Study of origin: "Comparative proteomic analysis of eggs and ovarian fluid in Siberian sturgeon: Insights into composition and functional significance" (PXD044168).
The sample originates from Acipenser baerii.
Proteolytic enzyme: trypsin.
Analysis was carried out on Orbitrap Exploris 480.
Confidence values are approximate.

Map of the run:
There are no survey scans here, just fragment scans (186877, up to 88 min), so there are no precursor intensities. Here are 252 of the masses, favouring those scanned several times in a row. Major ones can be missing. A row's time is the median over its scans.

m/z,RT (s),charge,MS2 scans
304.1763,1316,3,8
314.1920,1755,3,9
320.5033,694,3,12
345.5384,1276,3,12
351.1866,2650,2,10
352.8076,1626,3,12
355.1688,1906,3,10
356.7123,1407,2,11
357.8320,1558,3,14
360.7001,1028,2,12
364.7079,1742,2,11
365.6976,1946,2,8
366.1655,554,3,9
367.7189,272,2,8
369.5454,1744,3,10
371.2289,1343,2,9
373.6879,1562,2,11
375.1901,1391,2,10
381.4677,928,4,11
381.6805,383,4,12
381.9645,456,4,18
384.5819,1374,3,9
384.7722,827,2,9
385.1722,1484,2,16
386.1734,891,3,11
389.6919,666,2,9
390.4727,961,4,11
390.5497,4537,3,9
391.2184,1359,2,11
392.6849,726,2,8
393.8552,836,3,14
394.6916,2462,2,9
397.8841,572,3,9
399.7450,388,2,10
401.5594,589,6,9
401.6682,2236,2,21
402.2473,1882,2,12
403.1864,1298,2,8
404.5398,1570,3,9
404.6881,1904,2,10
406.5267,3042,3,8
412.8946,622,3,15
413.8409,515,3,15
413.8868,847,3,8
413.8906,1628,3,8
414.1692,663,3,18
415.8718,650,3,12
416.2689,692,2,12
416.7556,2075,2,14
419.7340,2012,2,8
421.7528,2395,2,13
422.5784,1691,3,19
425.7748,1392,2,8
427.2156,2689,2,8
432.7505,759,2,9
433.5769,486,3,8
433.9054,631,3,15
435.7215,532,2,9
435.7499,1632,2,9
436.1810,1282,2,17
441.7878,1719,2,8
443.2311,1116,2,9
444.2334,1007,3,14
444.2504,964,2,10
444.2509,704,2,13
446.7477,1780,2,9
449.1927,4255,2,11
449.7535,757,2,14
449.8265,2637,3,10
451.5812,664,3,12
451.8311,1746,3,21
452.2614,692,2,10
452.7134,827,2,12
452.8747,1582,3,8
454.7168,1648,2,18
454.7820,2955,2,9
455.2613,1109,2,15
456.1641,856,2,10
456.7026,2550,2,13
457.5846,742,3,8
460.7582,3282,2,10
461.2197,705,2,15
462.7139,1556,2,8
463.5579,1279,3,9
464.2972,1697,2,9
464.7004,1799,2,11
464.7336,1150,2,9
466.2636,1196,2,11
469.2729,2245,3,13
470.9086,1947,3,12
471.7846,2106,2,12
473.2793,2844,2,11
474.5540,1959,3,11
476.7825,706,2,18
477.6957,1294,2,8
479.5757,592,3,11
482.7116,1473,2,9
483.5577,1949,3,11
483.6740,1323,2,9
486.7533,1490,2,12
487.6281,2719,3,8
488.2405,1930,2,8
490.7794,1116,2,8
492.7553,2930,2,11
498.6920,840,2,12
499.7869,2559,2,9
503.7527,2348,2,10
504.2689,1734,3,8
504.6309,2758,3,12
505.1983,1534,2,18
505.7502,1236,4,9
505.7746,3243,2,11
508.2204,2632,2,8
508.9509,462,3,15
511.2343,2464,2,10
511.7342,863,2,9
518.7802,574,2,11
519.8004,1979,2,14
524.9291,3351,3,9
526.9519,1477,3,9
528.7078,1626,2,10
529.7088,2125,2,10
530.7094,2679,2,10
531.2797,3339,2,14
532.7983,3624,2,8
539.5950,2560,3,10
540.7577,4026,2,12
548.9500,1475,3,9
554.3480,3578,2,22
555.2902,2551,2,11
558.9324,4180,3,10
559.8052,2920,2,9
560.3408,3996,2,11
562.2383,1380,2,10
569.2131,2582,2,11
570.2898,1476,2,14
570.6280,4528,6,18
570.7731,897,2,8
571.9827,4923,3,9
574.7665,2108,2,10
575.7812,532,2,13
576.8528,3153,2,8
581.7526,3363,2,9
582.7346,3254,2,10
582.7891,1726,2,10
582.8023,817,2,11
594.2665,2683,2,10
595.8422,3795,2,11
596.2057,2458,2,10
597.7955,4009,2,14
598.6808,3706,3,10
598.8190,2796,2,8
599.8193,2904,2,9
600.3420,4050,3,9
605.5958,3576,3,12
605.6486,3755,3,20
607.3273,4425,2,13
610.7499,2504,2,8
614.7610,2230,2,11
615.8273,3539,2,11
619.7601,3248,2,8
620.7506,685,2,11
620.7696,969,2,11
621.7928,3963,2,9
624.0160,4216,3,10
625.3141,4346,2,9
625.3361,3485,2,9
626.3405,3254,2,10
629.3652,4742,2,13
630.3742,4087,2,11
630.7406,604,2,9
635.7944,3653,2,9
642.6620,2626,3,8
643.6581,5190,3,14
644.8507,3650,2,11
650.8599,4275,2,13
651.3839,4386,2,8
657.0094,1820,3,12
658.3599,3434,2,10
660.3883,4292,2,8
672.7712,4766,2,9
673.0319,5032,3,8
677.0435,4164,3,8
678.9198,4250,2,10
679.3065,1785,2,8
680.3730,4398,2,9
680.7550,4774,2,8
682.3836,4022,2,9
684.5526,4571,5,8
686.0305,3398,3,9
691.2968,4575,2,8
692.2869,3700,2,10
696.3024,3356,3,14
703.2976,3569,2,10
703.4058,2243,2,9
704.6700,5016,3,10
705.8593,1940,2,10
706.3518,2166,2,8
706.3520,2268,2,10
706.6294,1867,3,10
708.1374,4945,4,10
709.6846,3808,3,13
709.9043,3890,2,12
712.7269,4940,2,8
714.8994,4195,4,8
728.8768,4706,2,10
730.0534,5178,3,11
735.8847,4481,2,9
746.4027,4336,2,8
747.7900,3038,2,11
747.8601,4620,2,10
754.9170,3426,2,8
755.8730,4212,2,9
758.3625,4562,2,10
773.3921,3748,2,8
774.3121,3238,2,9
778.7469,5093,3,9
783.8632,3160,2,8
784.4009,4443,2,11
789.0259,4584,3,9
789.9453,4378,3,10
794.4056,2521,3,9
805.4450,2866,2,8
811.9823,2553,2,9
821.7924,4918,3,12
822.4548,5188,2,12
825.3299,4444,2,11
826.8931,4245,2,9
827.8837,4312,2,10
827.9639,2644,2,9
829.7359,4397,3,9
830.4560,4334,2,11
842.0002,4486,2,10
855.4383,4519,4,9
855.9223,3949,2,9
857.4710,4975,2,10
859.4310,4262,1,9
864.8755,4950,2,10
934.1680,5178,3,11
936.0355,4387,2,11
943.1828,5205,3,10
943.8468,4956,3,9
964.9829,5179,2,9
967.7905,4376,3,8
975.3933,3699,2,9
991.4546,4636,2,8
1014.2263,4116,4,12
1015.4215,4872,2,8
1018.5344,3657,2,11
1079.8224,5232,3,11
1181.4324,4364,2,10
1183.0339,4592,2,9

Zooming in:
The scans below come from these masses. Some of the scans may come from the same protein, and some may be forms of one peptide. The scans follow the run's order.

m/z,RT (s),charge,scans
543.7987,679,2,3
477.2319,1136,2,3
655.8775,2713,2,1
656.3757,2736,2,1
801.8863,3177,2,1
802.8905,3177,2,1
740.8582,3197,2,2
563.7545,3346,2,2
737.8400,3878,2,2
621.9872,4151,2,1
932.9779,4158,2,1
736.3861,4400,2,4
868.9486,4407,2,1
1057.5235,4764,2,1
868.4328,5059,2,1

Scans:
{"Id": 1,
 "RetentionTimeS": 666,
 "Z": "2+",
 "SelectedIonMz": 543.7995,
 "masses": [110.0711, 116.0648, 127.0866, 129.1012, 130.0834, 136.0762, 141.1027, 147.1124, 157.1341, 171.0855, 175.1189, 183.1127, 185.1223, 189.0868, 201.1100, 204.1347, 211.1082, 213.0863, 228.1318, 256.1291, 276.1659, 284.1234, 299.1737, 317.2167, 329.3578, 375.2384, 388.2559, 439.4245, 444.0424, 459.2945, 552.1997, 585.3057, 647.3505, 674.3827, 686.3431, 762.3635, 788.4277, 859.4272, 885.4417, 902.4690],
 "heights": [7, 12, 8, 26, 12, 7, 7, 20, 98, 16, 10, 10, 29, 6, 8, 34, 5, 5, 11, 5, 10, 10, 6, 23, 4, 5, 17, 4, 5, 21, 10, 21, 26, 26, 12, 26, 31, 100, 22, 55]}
Hits: {"ALNNSQAALGK": "secure, 99%"}
From: Fructose-bisphosphate aldolase (Q76BD9, Acipenser baerii)
Peaks accounted for:
| m/z | ion |
|---|---|
| 129.1012 | y1-H2O |
| 147.1124 | y1 |
| 157.1341 | a2 |
| 204.1347 | y2 |
| 299.1737 | b3 |
| 317.2167 | y3 |
| 388.2559 | y4 |
| 459.2945 | y5 |
| 674.3827 | y7 |
| 788.4277 | y8 |
| 885.4417 | y9-NH3 |
| 902.4690 | y9 |

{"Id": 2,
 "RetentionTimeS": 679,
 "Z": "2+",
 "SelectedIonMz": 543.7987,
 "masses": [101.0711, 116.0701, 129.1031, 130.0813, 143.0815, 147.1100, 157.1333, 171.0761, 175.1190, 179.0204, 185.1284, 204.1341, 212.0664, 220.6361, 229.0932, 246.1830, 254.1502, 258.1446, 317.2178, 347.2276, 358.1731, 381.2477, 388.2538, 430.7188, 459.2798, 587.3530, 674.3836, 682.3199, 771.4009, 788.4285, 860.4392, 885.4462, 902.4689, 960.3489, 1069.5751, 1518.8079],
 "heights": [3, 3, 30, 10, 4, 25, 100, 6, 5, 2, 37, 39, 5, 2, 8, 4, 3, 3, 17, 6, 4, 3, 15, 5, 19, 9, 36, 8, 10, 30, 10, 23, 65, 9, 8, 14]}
Same precursor as scan 1 and at about the same time. The peaks in common include that scan's y2, y3, y4, y7, y8 and y9.
Hits: {"ALNNSQAALGK": "secure, 99%"}
From: Fructose-bisphosphate aldolase (Q76BD9, Acipenser baerii)
Peaks accounted for:
| m/z | ion |
|---|---|
| 101.0711 | imm(Q) |
| 129.1031 | y1-H2O |
| 143.0815 | internal AA |
| 157.1333 | a2 |
| 185.1284 | b2 |
| 204.1341 | y2 |
| 229.0932 | internal NN |
| 317.2178 | y3 |
| 358.1731 | internal SQAA |
| 388.2538 | y4 |
| 587.3530 | y6 |
| 674.3836 | y7 |
| 682.3199 | b7-NH3 |
| 771.4009 | y8-NH3 |
| 788.4285 | y8 |
| 885.4462 | y9-NH3 |
| 902.4689 | y9 |

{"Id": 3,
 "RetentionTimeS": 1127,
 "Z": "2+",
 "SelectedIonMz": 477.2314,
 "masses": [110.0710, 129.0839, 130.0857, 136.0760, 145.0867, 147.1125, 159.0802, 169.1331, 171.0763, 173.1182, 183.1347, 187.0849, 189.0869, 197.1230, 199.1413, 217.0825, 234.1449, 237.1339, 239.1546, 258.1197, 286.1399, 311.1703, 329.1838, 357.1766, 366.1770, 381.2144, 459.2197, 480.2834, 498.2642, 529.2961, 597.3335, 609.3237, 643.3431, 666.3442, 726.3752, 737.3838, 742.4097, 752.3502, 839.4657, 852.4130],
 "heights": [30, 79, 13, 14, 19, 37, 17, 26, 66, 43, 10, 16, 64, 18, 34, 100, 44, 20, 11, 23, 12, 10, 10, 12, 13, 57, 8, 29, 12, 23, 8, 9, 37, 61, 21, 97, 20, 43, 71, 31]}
Hits: {"TDAGEVFSK": "secure, 99%"}
From: Fructose-bisphosphate aldolase (Q76BD9, Acipenser baerii)
Peaks accounted for:
| m/z | ion |
|---|---|
| 130.0857 | y1-NH3 |
| 147.1125 | y1 |
| 189.0869 | a2 |
| 217.0825 | b2 |
| 234.1449 | y2 |
| 286.1399 | internal GEV |
| 357.1766 | internal AGEV |
| 381.2144 | y3 |
| 480.2834 | y4 |
| 609.3237 | y5 |
| 666.3442 | y6 |
| 737.3838 | y7 |
| 852.4130 | y8 |

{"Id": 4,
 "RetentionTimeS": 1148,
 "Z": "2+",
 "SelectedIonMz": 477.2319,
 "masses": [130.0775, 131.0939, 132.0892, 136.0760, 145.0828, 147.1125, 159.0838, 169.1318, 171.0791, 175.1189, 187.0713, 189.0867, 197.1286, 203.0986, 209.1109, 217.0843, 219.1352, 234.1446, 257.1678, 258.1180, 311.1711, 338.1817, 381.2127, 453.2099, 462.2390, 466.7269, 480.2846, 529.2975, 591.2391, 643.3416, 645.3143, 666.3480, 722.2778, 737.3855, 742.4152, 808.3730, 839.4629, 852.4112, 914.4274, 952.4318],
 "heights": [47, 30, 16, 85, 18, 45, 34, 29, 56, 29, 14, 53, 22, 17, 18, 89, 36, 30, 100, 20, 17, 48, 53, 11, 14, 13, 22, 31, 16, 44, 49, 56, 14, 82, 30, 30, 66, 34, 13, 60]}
Same precursor as scan 3 and at about the same time. The peaks in common include scan 3's b2, y1, y2, y3, y4, y6, y7 and y8.
Hits: {"TDAGEVFSK": "secure, 99%"}
From: Fructose-bisphosphate aldolase (Q76BD9, Acipenser baerii)
Peaks accounted for:
| m/z | ion |
|---|---|
| 147.1125 | y1 |
| 189.0867 | a2 |
| 217.0843 | b2 |
| 234.1446 | y2 |
| 381.2127 | y3 |
| 480.2846 | y4 |
| 666.3480 | y6 |
| 737.3855 | y7 |
| 852.4112 | y8 |

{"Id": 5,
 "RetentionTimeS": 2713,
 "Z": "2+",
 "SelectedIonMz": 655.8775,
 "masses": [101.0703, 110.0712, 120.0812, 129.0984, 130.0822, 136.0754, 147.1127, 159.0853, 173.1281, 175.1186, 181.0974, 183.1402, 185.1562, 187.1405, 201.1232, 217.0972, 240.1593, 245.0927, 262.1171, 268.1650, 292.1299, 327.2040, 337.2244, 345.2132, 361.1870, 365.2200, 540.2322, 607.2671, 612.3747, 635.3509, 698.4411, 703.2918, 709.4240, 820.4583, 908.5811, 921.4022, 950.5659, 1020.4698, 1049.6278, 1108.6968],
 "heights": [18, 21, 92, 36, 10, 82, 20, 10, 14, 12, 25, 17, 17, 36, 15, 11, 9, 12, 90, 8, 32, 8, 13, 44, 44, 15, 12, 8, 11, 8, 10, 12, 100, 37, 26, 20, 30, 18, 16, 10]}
Hits: {"FNVIQPGPIPTK": "secure, 99%"}
From: 2,4-dienoyl-CoA reductase [(3E)-enoyl-CoA-producing], mitochondrial (DECR1, A0AAD8GFF5, Acipenser oxyrinchus)
Peaks accounted for:
| m/z | ion |
|---|---|
| 101.0703 | imm(Q) |
| 120.0812 | imm(F) |
| 147.1127 | y1 |
| 245.0927 | b2-NH3 |
| 262.1171 | b2 |
| 268.1650 | internal GPI |
| 327.2040 | y3-H2O |
| 345.2132 | y3 |
| 361.1870 | b3 |
| 365.2200 | internal PGPI |
| 612.3747 | y6 |
| 709.4240 | y7 |
| 820.4583 | y8-NH3 |
| 950.5659 | y9 |
| 1049.6278 | y10 |

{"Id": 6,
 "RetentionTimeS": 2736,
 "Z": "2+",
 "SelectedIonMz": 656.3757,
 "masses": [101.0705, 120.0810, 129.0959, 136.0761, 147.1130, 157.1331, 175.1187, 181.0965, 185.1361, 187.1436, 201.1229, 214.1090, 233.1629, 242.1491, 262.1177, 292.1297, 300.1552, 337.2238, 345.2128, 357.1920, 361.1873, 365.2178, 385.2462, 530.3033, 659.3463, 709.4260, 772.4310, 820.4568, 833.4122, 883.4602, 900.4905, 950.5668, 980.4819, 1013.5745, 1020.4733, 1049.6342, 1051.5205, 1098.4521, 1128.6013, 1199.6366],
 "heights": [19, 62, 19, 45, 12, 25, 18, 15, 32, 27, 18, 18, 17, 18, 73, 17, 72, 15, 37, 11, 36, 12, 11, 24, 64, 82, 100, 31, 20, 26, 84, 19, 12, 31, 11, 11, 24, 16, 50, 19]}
Hits: {"FNVIQPGPIPTK isolated at M+1": "favoured, 80%"}
From: 2,4-dienoyl-CoA reductase [(3E)-enoyl-CoA-producing], mitochondrial (DECR1, A0AAD8GFF5, Acipenser oxyrinchus), if the peptide is right
Peaks accounted for:
| m/z | ion |
|---|---|
| 101.0705 | imm(Q) |
| 120.0810 | imm(F) |
| 147.1130 | y1 |
| 262.1177 | b2 |
| 345.2128 | y3 |
| 361.1873 | b3 |
| 365.2178 | internal PGPI |
| 709.4260 | y7 |
| 820.4568 | y8-NH3 |
| 950.5668 | y9 |
| 1049.6342 | y10 |

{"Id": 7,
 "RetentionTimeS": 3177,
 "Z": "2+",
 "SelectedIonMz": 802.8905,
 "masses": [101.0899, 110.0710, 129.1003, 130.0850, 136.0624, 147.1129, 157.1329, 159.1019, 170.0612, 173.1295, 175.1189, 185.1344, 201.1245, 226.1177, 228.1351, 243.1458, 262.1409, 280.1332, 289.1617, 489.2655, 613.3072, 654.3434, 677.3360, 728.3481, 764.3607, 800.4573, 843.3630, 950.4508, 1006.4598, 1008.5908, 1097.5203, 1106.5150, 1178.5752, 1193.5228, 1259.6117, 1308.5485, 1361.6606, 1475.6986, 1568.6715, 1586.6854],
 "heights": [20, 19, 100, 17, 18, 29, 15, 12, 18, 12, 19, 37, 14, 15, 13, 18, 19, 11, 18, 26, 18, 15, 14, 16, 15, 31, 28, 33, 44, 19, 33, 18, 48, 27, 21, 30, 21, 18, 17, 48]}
Hits: {"KNTYFC[Methylthio]PTINLDK isolated at M+2": "probable, 85%"}
From: Large ribosomal subunit protein uL15 (EOD39_4175, A0A444TW46, Acipenser ruthenus)
Peaks accounted for:
| m/z | ion |
|---|---|
| 130.0850 | y1-NH3 |
| 147.1129 | y1 |
| 226.1177 | b2-NH3 |
| 243.1458 | b2 |
| 262.1409 | y2 |
| 489.2655 | y4 |
| 800.4573 | y7 |

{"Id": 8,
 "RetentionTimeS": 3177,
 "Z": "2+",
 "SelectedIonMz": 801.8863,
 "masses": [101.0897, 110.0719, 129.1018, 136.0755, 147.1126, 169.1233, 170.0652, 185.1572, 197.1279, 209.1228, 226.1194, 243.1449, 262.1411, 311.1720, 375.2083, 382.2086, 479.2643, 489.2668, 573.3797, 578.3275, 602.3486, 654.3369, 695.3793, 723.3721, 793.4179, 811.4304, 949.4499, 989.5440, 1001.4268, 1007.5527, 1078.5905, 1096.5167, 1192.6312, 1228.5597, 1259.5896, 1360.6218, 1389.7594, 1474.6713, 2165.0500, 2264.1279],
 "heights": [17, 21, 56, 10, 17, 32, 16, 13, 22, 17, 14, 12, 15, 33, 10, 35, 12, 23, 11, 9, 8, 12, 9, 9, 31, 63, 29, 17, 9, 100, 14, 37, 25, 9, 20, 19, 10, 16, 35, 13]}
Hits: {"KNTYFC[Methylthio]PTINLDK": "secure, 99%"}
From: Large ribosomal subunit protein uL15 (EOD39_4175, A0A444TW46, Acipenser ruthenus)
Peaks accounted for:
| m/z | ion |
|---|---|
| 129.1018 | y1-H2O |
| 136.0755 | imm(Y) |
| 147.1126 | y1 |
| 226.1194 | b2-NH3 |
| 243.1449 | b2 |
| 262.1411 | y2 |
| 489.2668 | y4 |
| 602.3486 | y5 |
| 654.3369 | b5 |
| 949.4499 | y8 |
| 1001.4268 | b8 |
| 1096.5167 | y9 |
| 1228.5597 | b10 |
| 1259.5896 | y10 |
| 1360.6218 | y11 |
| 1474.6713 | y12 |

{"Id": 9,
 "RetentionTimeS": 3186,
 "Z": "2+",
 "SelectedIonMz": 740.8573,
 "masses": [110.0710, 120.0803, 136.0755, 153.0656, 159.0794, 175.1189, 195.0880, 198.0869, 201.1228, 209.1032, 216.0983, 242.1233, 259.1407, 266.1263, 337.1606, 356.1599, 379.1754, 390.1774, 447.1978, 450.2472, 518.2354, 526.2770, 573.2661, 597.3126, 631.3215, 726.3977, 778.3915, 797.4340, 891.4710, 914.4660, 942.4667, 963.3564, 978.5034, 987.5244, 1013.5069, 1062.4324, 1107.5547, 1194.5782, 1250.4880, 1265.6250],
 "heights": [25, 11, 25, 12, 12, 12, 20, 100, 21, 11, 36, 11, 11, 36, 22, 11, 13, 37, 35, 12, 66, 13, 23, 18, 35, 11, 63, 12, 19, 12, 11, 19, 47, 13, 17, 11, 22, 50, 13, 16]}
Hits: {"GSAASESLFIAGHAY": "secure, 99%"}
From: Fructose-bisphosphate aldolase (Q76BD9, Acipenser baerii)
Peaks accounted for:
| m/z | ion |
|---|---|
| 110.0710 | imm(H) |
| 120.0803 | imm(F) |
| 136.0755 | imm(Y) |
| 195.0880 | internal GH |
| 198.0869 | b3-H2O |
| 201.1228 | internal SL |
| 209.1032 | internal HA |
| 216.0983 | b3 |
| 266.1263 | internal AGH |
| 337.1606 | internal AGHA |
| 356.1599 | b5-H2O |
| 390.1774 | y3 |
| 447.1978 | y4 |
| 518.2354 | y5 |
| 631.3215 | y6 |
| 778.3915 | y7 |
| 891.4710 | y8 |
| 978.5034 | y9 |
| 1107.5547 | y10 |
| 1194.5782 | y11 |
| 1265.6250 | y12 |

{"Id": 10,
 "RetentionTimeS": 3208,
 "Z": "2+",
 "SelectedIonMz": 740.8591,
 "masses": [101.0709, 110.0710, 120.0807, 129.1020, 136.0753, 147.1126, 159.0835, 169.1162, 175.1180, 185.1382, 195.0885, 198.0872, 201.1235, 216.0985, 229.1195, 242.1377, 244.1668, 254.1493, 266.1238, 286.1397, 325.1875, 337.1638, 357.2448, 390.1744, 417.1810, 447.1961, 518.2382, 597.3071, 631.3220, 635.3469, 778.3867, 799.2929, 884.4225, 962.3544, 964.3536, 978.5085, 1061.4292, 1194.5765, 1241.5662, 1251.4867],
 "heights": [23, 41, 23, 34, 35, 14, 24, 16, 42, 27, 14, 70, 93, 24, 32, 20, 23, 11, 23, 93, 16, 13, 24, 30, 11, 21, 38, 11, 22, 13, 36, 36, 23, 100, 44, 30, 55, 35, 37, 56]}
The same precursor as scan 9 and at about the same time. The peaks in common include scan 9's b3, y3, y4, y5, y6, y7, y9 and y11.
Hits: {"GSAASESLFIAGHAY": "secure, 99%"}
From: Fructose-bisphosphate aldolase (Q76BD9, Acipenser baerii)
Peaks accounted for:
| m/z | ion |
|---|---|
| 110.0710 | imm(H) |
| 120.0807 | imm(F) |
| 136.0753 | imm(Y) |
| 198.0872 | b3-H2O |
| 216.0985 | b3 |
| 266.1238 | internal AGH |
| 337.1638 | internal AGHA |
| 390.1744 | y3 |
| 447.1961 | y4 |
| 518.2382 | y5 |
| 631.3220 | y6 |
| 778.3867 | y7 |
| 978.5085 | y9 |
| 1194.5765 | y11 |

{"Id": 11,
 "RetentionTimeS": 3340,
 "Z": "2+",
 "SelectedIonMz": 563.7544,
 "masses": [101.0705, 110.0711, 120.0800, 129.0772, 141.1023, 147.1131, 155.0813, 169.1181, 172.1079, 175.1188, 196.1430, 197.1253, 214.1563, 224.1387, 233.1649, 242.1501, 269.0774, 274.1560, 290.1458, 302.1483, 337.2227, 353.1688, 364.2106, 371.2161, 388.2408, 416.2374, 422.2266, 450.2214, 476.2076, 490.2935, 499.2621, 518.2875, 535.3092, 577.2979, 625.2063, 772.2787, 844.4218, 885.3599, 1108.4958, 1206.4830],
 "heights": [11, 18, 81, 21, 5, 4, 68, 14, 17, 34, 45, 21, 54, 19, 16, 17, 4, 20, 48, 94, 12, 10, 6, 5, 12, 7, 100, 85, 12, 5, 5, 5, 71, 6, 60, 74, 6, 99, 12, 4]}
Hits: {"QILFC[Methylthio]ADDR": "secure, 99%"}
From: Fructose-bisphosphate aldolase (Q76BD9, Acipenser baerii)
Peaks accounted for:
| m/z | ion |
|---|---|
| 101.0705 | a1 |
| 120.0800 | imm(F) |
| 175.1188 | y1 |
| 214.1563 | a2 |
| 224.1387 | b2-H2O |
| 242.1501 | b2 |
| 290.1458 | y2 |
| 337.2227 | b3-H2O |
| 476.2076 | y4 |
| 625.2063 | y5 |
| 772.2787 | y6 |
| 885.3599 | y7 |

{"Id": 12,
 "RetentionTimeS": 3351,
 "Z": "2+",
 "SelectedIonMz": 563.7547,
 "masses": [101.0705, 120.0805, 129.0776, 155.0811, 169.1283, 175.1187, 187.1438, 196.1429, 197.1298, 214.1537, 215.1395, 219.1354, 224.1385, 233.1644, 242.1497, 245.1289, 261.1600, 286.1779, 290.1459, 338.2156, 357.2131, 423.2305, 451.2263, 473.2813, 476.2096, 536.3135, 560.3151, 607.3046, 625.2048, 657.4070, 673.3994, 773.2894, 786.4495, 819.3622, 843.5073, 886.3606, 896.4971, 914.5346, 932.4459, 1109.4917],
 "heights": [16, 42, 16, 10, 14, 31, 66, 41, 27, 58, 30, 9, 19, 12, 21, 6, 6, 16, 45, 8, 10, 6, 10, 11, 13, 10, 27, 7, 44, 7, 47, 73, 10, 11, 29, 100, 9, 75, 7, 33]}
The same precursor as scan 11 and at about the same time. Shared peaks include that scan's b2, y1, y2, y4 and y5.
Hits: {"QILFC[Methylthio]ADDR": "secure, 99%"}
From: Fructose-bisphosphate aldolase (Q76BD9, Acipenser baerii)
Peaks accounted for:
| m/z | ion |
|---|---|
| 101.0705 | a1 |
| 120.0805 | imm(F) |
| 175.1187 | y1 |
| 214.1537 | a2 |
| 224.1385 | b2-H2O |
| 242.1497 | b2 |
| 290.1459 | y2 |
| 476.2096 | y4 |
| 625.2048 | y5 |

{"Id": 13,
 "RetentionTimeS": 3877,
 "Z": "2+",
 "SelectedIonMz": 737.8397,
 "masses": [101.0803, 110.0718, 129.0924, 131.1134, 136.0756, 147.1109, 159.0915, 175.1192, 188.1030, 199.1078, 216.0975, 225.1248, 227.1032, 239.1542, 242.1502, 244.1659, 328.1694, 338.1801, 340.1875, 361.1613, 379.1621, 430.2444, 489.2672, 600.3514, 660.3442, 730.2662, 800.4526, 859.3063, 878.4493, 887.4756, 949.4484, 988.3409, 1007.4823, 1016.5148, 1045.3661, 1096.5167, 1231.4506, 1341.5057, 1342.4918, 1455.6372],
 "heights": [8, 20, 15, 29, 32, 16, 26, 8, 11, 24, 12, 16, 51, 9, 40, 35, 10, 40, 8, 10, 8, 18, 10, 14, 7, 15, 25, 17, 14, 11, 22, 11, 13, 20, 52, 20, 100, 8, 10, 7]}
Relative to scan 8, this peptide measures about 128.09 Da lighter. Shared peaks include that scan's y1, y4, y8 and y9.
Hits: {"NTYFC[Methylthio]PTINLDK": "secure, 99%"}
From: Large ribosomal subunit protein uL15 (EOD39_4175, A0A444TW46, Acipenser ruthenus)
Peaks accounted for:
| m/z | ion |
|---|---|
| 136.0756 | imm(Y) |
| 147.1109 | y1 |
| 188.1030 | a2 |
| 216.0975 | b2 |
| 379.1621 | b3 |
| 489.2672 | y4 |
| 800.4526 | y7 |
| 949.4484 | y8 |
| 1096.5167 | y9 |
Another precursor seems to contribute: IQWGEEC[Methylthio]QDYR (2+), giving y1 175.1192, b2 242.1502, y2 338.1801, y5 730.2662, y6 859.3063, y8 1045.3661, y9 1231.4506

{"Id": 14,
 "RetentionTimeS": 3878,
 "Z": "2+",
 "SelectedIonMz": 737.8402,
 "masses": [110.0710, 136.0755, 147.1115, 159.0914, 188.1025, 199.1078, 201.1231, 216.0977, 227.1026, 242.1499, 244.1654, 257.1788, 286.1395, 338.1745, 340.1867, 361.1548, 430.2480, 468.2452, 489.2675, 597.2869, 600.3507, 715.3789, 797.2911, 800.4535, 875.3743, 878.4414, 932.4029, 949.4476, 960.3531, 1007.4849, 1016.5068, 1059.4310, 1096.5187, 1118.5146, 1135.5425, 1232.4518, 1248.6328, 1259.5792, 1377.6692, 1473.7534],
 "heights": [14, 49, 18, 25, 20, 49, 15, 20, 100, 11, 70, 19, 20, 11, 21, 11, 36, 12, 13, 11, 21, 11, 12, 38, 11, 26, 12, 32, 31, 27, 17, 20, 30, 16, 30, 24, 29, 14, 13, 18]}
The same precursor as scan 13 and at about the same time. The peaks in common include that scan's b2, y1, y4, y7, y8 and y9.
Hits: {"NTYFC[Methylthio]PTINLDK": "secure, 99%"}
From: Large ribosomal subunit protein uL15 (EOD39_4175, A0A444TW46, Acipenser ruthenus)
Peaks accounted for:
| m/z | ion |
|---|---|
| 136.0755 | imm(Y) |
| 147.1115 | y1 |
| 188.1025 | a2 |
| 216.0977 | b2 |
| 361.1548 | b3-H2O |
| 489.2675 | y4 |
| 800.4535 | y7 |
| 949.4476 | y8 |
| 1096.5187 | y9 |
| 1259.5792 | y10 |

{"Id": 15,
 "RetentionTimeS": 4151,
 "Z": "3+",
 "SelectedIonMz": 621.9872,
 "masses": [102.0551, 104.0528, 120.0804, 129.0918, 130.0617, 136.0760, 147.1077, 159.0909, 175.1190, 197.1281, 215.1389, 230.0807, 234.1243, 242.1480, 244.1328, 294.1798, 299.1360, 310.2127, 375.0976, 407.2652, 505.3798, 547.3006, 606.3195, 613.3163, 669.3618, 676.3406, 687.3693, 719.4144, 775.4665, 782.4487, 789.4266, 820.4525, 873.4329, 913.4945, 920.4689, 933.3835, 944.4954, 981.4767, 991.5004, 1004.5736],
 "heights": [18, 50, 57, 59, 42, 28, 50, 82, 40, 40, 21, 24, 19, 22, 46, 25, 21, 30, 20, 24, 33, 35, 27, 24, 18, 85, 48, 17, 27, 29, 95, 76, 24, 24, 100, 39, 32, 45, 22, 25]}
Hits: {"KVTTEQWAMLEQMIR": "secure, 99%"}
From: 2,4-dienoyl-CoA reductase [(3E)-enoyl-CoA-producing], mitochondrial (DECR1, A0AAD8GFF5, Acipenser oxyrinchus)
Peaks accounted for:
| m/z | ion |
|---|---|
| 102.0551 | imm(E) |
| 104.0528 | imm(M) |
| 159.0909 | imm(W) |
| 175.1190 | y1 |
| 547.3006 | y4 |
| 669.3618 | b6-H2O |
| 676.3406 | y5 |
| 687.3693 | b6 |
| 789.4266 | y6 |
| 873.4329 | b7 |
| 920.4689 | y7 |
| 944.4954 | b8 |
| 991.5004 | y8 |

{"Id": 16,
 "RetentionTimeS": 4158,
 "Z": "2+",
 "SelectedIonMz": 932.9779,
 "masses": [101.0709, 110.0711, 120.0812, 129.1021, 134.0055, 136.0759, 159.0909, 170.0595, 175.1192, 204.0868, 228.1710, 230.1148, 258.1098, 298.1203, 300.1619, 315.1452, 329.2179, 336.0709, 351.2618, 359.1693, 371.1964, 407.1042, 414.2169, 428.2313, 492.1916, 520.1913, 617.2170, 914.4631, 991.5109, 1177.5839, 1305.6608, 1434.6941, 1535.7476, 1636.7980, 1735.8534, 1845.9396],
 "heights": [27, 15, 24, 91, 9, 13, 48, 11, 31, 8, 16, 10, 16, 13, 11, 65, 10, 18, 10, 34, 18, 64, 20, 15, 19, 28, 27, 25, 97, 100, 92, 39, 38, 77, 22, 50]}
Hits: {"KVTTEQWAMLEQMIR isolated at M+1": "secure, 99%"}
From: 2,4-dienoyl-CoA reductase [(3E)-enoyl-CoA-producing], mitochondrial (DECR1, A0AAD8GFF5, Acipenser oxyrinchus)
Peaks accounted for:
| m/z | ion |
|---|---|
| 101.0709 | imm(Q) |
| 159.0909 | imm(W) |
| 175.1192 | y1 |
| 228.1710 | b2 |
| 230.1148 | internal EQ-CO |
| 258.1098 | internal EQ |
| 315.1452 | internal QW |
| 329.2179 | b3 |
| 371.1964 | internal LEQ |
| 991.5109 | y8 |
| 1177.5839 | y9 |
| 1305.6608 | y10 |
| 1434.6941 | y11 |
| 1535.7476 | y12 |
| 1636.7980 | y13 |
| 1735.8534 | y14 |

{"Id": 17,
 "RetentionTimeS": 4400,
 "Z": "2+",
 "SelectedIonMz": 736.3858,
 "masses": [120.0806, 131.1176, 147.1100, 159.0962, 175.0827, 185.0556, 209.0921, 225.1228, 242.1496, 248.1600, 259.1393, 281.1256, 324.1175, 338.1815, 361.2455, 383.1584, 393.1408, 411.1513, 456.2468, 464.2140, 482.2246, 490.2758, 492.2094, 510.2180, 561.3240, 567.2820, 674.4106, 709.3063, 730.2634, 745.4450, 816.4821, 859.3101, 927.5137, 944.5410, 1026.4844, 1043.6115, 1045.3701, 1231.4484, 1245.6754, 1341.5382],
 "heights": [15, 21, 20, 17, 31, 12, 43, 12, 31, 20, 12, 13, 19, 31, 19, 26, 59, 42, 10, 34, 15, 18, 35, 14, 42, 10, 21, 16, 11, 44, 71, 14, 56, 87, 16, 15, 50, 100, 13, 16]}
Hits: {"EPDSVQAAIAELTK": "secure, 99%"}
From: 2,4-dienoyl-CoA reductase [(3E)-enoyl-CoA-producing], mitochondrial (DECR1, A0AAD8GFF5, Acipenser oxyrinchus)
Peaks accounted for:
| m/z | ion |
|---|---|
| 147.1100 | y1 |
| 209.0921 | b2-H2O |
| 248.1600 | y2 |
| 324.1175 | b3-H2O |
| 361.2455 | y3 |
| 411.1513 | b4-H2O |
| 510.2180 | b5-H2O |
| 561.3240 | y5 |
| 674.4106 | y6 |
| 709.3063 | b7-H2O |
| 745.4450 | y7 |
| 816.4821 | y8 |
| 927.5137 | y9-NH3 |
| 944.5410 | y9 |
| 1043.6115 | y10 |
| 1245.6754 | y12 |

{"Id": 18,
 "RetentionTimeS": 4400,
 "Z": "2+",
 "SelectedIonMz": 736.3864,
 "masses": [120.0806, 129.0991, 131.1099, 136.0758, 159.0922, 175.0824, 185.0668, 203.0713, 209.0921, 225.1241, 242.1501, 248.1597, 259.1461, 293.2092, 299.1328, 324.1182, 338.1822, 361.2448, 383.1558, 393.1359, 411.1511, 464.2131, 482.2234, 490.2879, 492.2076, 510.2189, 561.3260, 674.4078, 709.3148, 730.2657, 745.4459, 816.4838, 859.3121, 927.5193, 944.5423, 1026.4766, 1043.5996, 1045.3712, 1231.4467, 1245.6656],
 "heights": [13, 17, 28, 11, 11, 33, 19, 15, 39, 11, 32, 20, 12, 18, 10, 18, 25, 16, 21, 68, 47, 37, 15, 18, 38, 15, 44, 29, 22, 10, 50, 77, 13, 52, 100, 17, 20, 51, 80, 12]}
Same precursor as scan 17 and at about the same time. Shared peaks include scan 17's y2, y3, y5, y6, y7, y8, y9 and y12.
Hits: {"EPDSVQAAIAELTK": "secure, 99%"}
From: 2,4-dienoyl-CoA reductase [(3E)-enoyl-CoA-producing], mitochondrial (DECR1, A0AAD8GFF5, Acipenser oxyrinchus)
Peaks accounted for:
| m/z | ion |
|---|---|
| 209.0921 | b2-H2O |
| 248.1597 | y2 |
| 324.1182 | b3-H2O |
| 361.2448 | y3 |
| 411.1511 | b4-H2O |
| 490.2879 | y4 |
| 510.2189 | b5-H2O |
| 561.3260 | y5 |
| 674.4078 | y6 |
| 709.3148 | b7-H2O |
| 745.4459 | y7 |
| 816.4838 | y8 |
| 927.5193 | y9-NH3 |
| 944.5423 | y9 |
| 1245.6656 | y12 |

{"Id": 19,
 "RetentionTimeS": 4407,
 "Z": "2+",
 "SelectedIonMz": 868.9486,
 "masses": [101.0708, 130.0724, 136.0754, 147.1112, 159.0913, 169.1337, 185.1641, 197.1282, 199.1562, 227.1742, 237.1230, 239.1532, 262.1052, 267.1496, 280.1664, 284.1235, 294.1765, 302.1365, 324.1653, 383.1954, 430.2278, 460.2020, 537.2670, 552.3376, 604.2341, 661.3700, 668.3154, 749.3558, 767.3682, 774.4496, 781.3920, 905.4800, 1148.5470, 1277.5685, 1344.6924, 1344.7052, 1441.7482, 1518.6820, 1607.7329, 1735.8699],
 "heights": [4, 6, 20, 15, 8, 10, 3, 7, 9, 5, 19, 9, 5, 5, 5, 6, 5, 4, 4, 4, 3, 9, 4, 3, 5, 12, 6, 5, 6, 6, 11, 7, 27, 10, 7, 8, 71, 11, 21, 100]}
Hits: {"FFPPADGVMLPAQAFK isolated at M+1": "probable, 90%"}
From: a variant or close relative of 2,4-dienoyl-CoA reductase [(3E)-enoyl-CoA-producing], mitochondrial (DECR1, A0AAD8GFF5, Acipenser oxyrinchus)
Peaks accounted for:
| m/z | ion |
|---|---|
| 101.0708 | imm(Q) |
| 147.1112 | y1 |
| 267.1496 | a2 |
| 284.1235 | internal PAD |
| 294.1765 | y2 |
| 537.2670 | internal PPADGV |
| 661.3700 | y6 |
| 774.4496 | y7 |
| 905.4800 | y8 |
| 1344.6924 | y13 |
| 1441.7482 | y14 |
| 1735.8699 | p |

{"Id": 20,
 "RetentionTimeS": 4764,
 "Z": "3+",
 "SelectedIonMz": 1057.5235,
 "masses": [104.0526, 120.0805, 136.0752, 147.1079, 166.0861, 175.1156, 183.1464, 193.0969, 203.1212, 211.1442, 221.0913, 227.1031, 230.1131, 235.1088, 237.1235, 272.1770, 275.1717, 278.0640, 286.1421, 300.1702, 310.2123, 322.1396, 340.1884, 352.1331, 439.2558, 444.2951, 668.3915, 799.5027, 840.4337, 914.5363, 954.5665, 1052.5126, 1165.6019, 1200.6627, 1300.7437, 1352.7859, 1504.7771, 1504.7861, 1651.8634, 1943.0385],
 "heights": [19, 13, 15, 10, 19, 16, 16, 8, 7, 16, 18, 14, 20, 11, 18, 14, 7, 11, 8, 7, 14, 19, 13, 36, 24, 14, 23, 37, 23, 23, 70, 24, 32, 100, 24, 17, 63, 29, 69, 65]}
Hits: {"YASIC[Methylthio]QMNGIVPIVEPEILPDGDHDLKR isolated at M+2": "favoured, 80%", "YASIC[Methylthio]QMN[Deamidated]GIVPIVEPEILPDGDHDLKR isolated at M+1": "outside chance, 10%"}
A deamidated peptide is hard to tell from a heavier isotope of the unmodified one.
From: Fructose-bisphosphate aldolase (Q76BD9, Acipenser baerii)
Peaks accounted for, assuming the first:
| m/z | ion |
|---|---|
| 104.0526 | imm(M) |
| 136.0752 | imm(Y) |
| 175.1156 | y1 |
| 235.1088 | b2 |
| 310.2123 | internal IVP |
| 322.1396 | b3 |
| 340.1884 | internal PEI |
| 439.2558 | internal PIVE |
| 668.3915 | y5 |
| 840.4337 | y7 |
| 1052.5126 | y9 |
| 1165.6019 | y10 |
| 1504.7771 | y13 |
| 1943.0385 | y17 |

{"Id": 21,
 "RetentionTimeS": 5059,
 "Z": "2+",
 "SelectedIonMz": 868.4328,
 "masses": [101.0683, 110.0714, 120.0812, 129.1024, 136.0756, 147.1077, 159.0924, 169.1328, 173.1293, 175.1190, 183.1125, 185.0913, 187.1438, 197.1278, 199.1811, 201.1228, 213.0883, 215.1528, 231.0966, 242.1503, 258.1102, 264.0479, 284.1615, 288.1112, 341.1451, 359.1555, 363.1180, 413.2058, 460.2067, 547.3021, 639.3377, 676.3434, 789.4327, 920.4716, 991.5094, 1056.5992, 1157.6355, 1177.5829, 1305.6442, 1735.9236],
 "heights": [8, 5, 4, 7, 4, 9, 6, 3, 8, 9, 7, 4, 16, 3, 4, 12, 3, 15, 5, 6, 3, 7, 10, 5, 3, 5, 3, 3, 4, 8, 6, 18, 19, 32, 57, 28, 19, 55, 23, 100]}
Relative to scan 15, the neutral mass is about 128.09 Da lighter. The peaks in common include that scan's y1, y4, y5, y6, y7 and y8.
Hits: {"VTTEQWAMLEQMIR": "secure, 99%"}
From: 2,4-dienoyl-CoA reductase [(3E)-enoyl-CoA-producing], mitochondrial (DECR1, A0AAD8GFF5, Acipenser oxyrinchus)
Peaks accounted for:
| m/z | ion |
|---|---|
| 159.0924 | imm(W) |
| 173.1293 | a2 |
| 175.1190 | y1 |
| 183.1125 | b2-H2O |
| 201.1228 | b2 |
| 213.0883 | internal TE-H2O |
| 231.0966 | internal TE |
| 258.1102 | internal EQ |
| 284.1615 | b3-H2O |
| 341.1451 | internal TEQ-H2O |
| 359.1555 | internal TEQ |
| 413.2058 | b4-H2O |
| 460.2067 | internal TTEQ |
| 547.3021 | y4 |
| 676.3434 | y5 |
| 789.4327 | y6 |
| 920.4716 | y7 |
| 991.5094 | y8 |
| 1177.5829 | y9 |
| 1305.6442 | y10 |

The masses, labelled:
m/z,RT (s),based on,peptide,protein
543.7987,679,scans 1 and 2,ALNNSQAALGK,Fructose-bisphosphate aldolase (Q76BD9)
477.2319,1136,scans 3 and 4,TDAGEVFSK,Fructose-bisphosphate aldolase (Q76BD9)
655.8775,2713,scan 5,FNVIQPGPIPTK,DECR1
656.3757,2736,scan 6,FNVIQPGPIPTK isolated at M+1 (uncertain),"DECR1, if the peptide is right"
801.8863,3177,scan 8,KNTYFC[Methylthio]PTINLDK,Large ribosomal subunit protein uL15 (A0A444TW46)
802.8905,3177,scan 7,KNTYFC[Methylthio]PTINLDK isolated at M+2,Large ribosomal subunit protein uL15 (A0A444TW46)
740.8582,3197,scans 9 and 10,GSAASESLFIAGHAY,Fructose-bisphosphate aldolase (Q76BD9)
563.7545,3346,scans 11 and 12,QILFC[Methylthio]ADDR,Fructose-bisphosphate aldolase (Q76BD9)
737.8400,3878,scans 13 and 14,NTYFC[Methylthio]PTINLDK,Large ribosomal subunit protein uL15 (A0A444TW46)
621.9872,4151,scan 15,KVTTEQWAMLEQMIR,DECR1
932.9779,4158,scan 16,KVTTEQWAMLEQMIR isolated at M+1,DECR1
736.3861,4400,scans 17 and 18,EPDSVQAAIAELTK,DECR1
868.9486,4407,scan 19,FFPPADGVMLPAQAFK isolated at M+1,a variant or close relative of DECR1
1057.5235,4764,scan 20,YASIC[Methylthio]QMNGIVPIVEPEILPDGDHDLKR isolated at M+2 (uncertain),Fructose-bisphosphate aldolase (Q76BD9)
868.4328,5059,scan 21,VTTEQWAMLEQMIR,DECR1

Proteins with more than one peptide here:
- Scans 1, 2, 3, 4, 9, 10, 11, 12 and 20: 5 peptides of Fructose-bisphosphate aldolase (Q76BD9, Acipenser baerii). These scans cover residues 28-36, 55-63, 141-168, 299-309 and 317-331 of its 331 residues.
- Scans 5, 15, 16, 17, 18, 19 and 21: 5 peptides of 2,4-dienoyl-CoA reductase [(3E)-enoyl-CoA-producing], mitochondrial (DECR1, A0AAD8GFF5, Acipenser oxyrinchus) or of its close relatives. Scan 6 may belong here too.
- Scans 7, 8, 13 and 14: 2 peptides of Large ribosomal subunit protein uL15 (EOD39_4175, A0A444TW46, Acipenser ruthenus). These scans cover residues 64-76 of its 147 residues.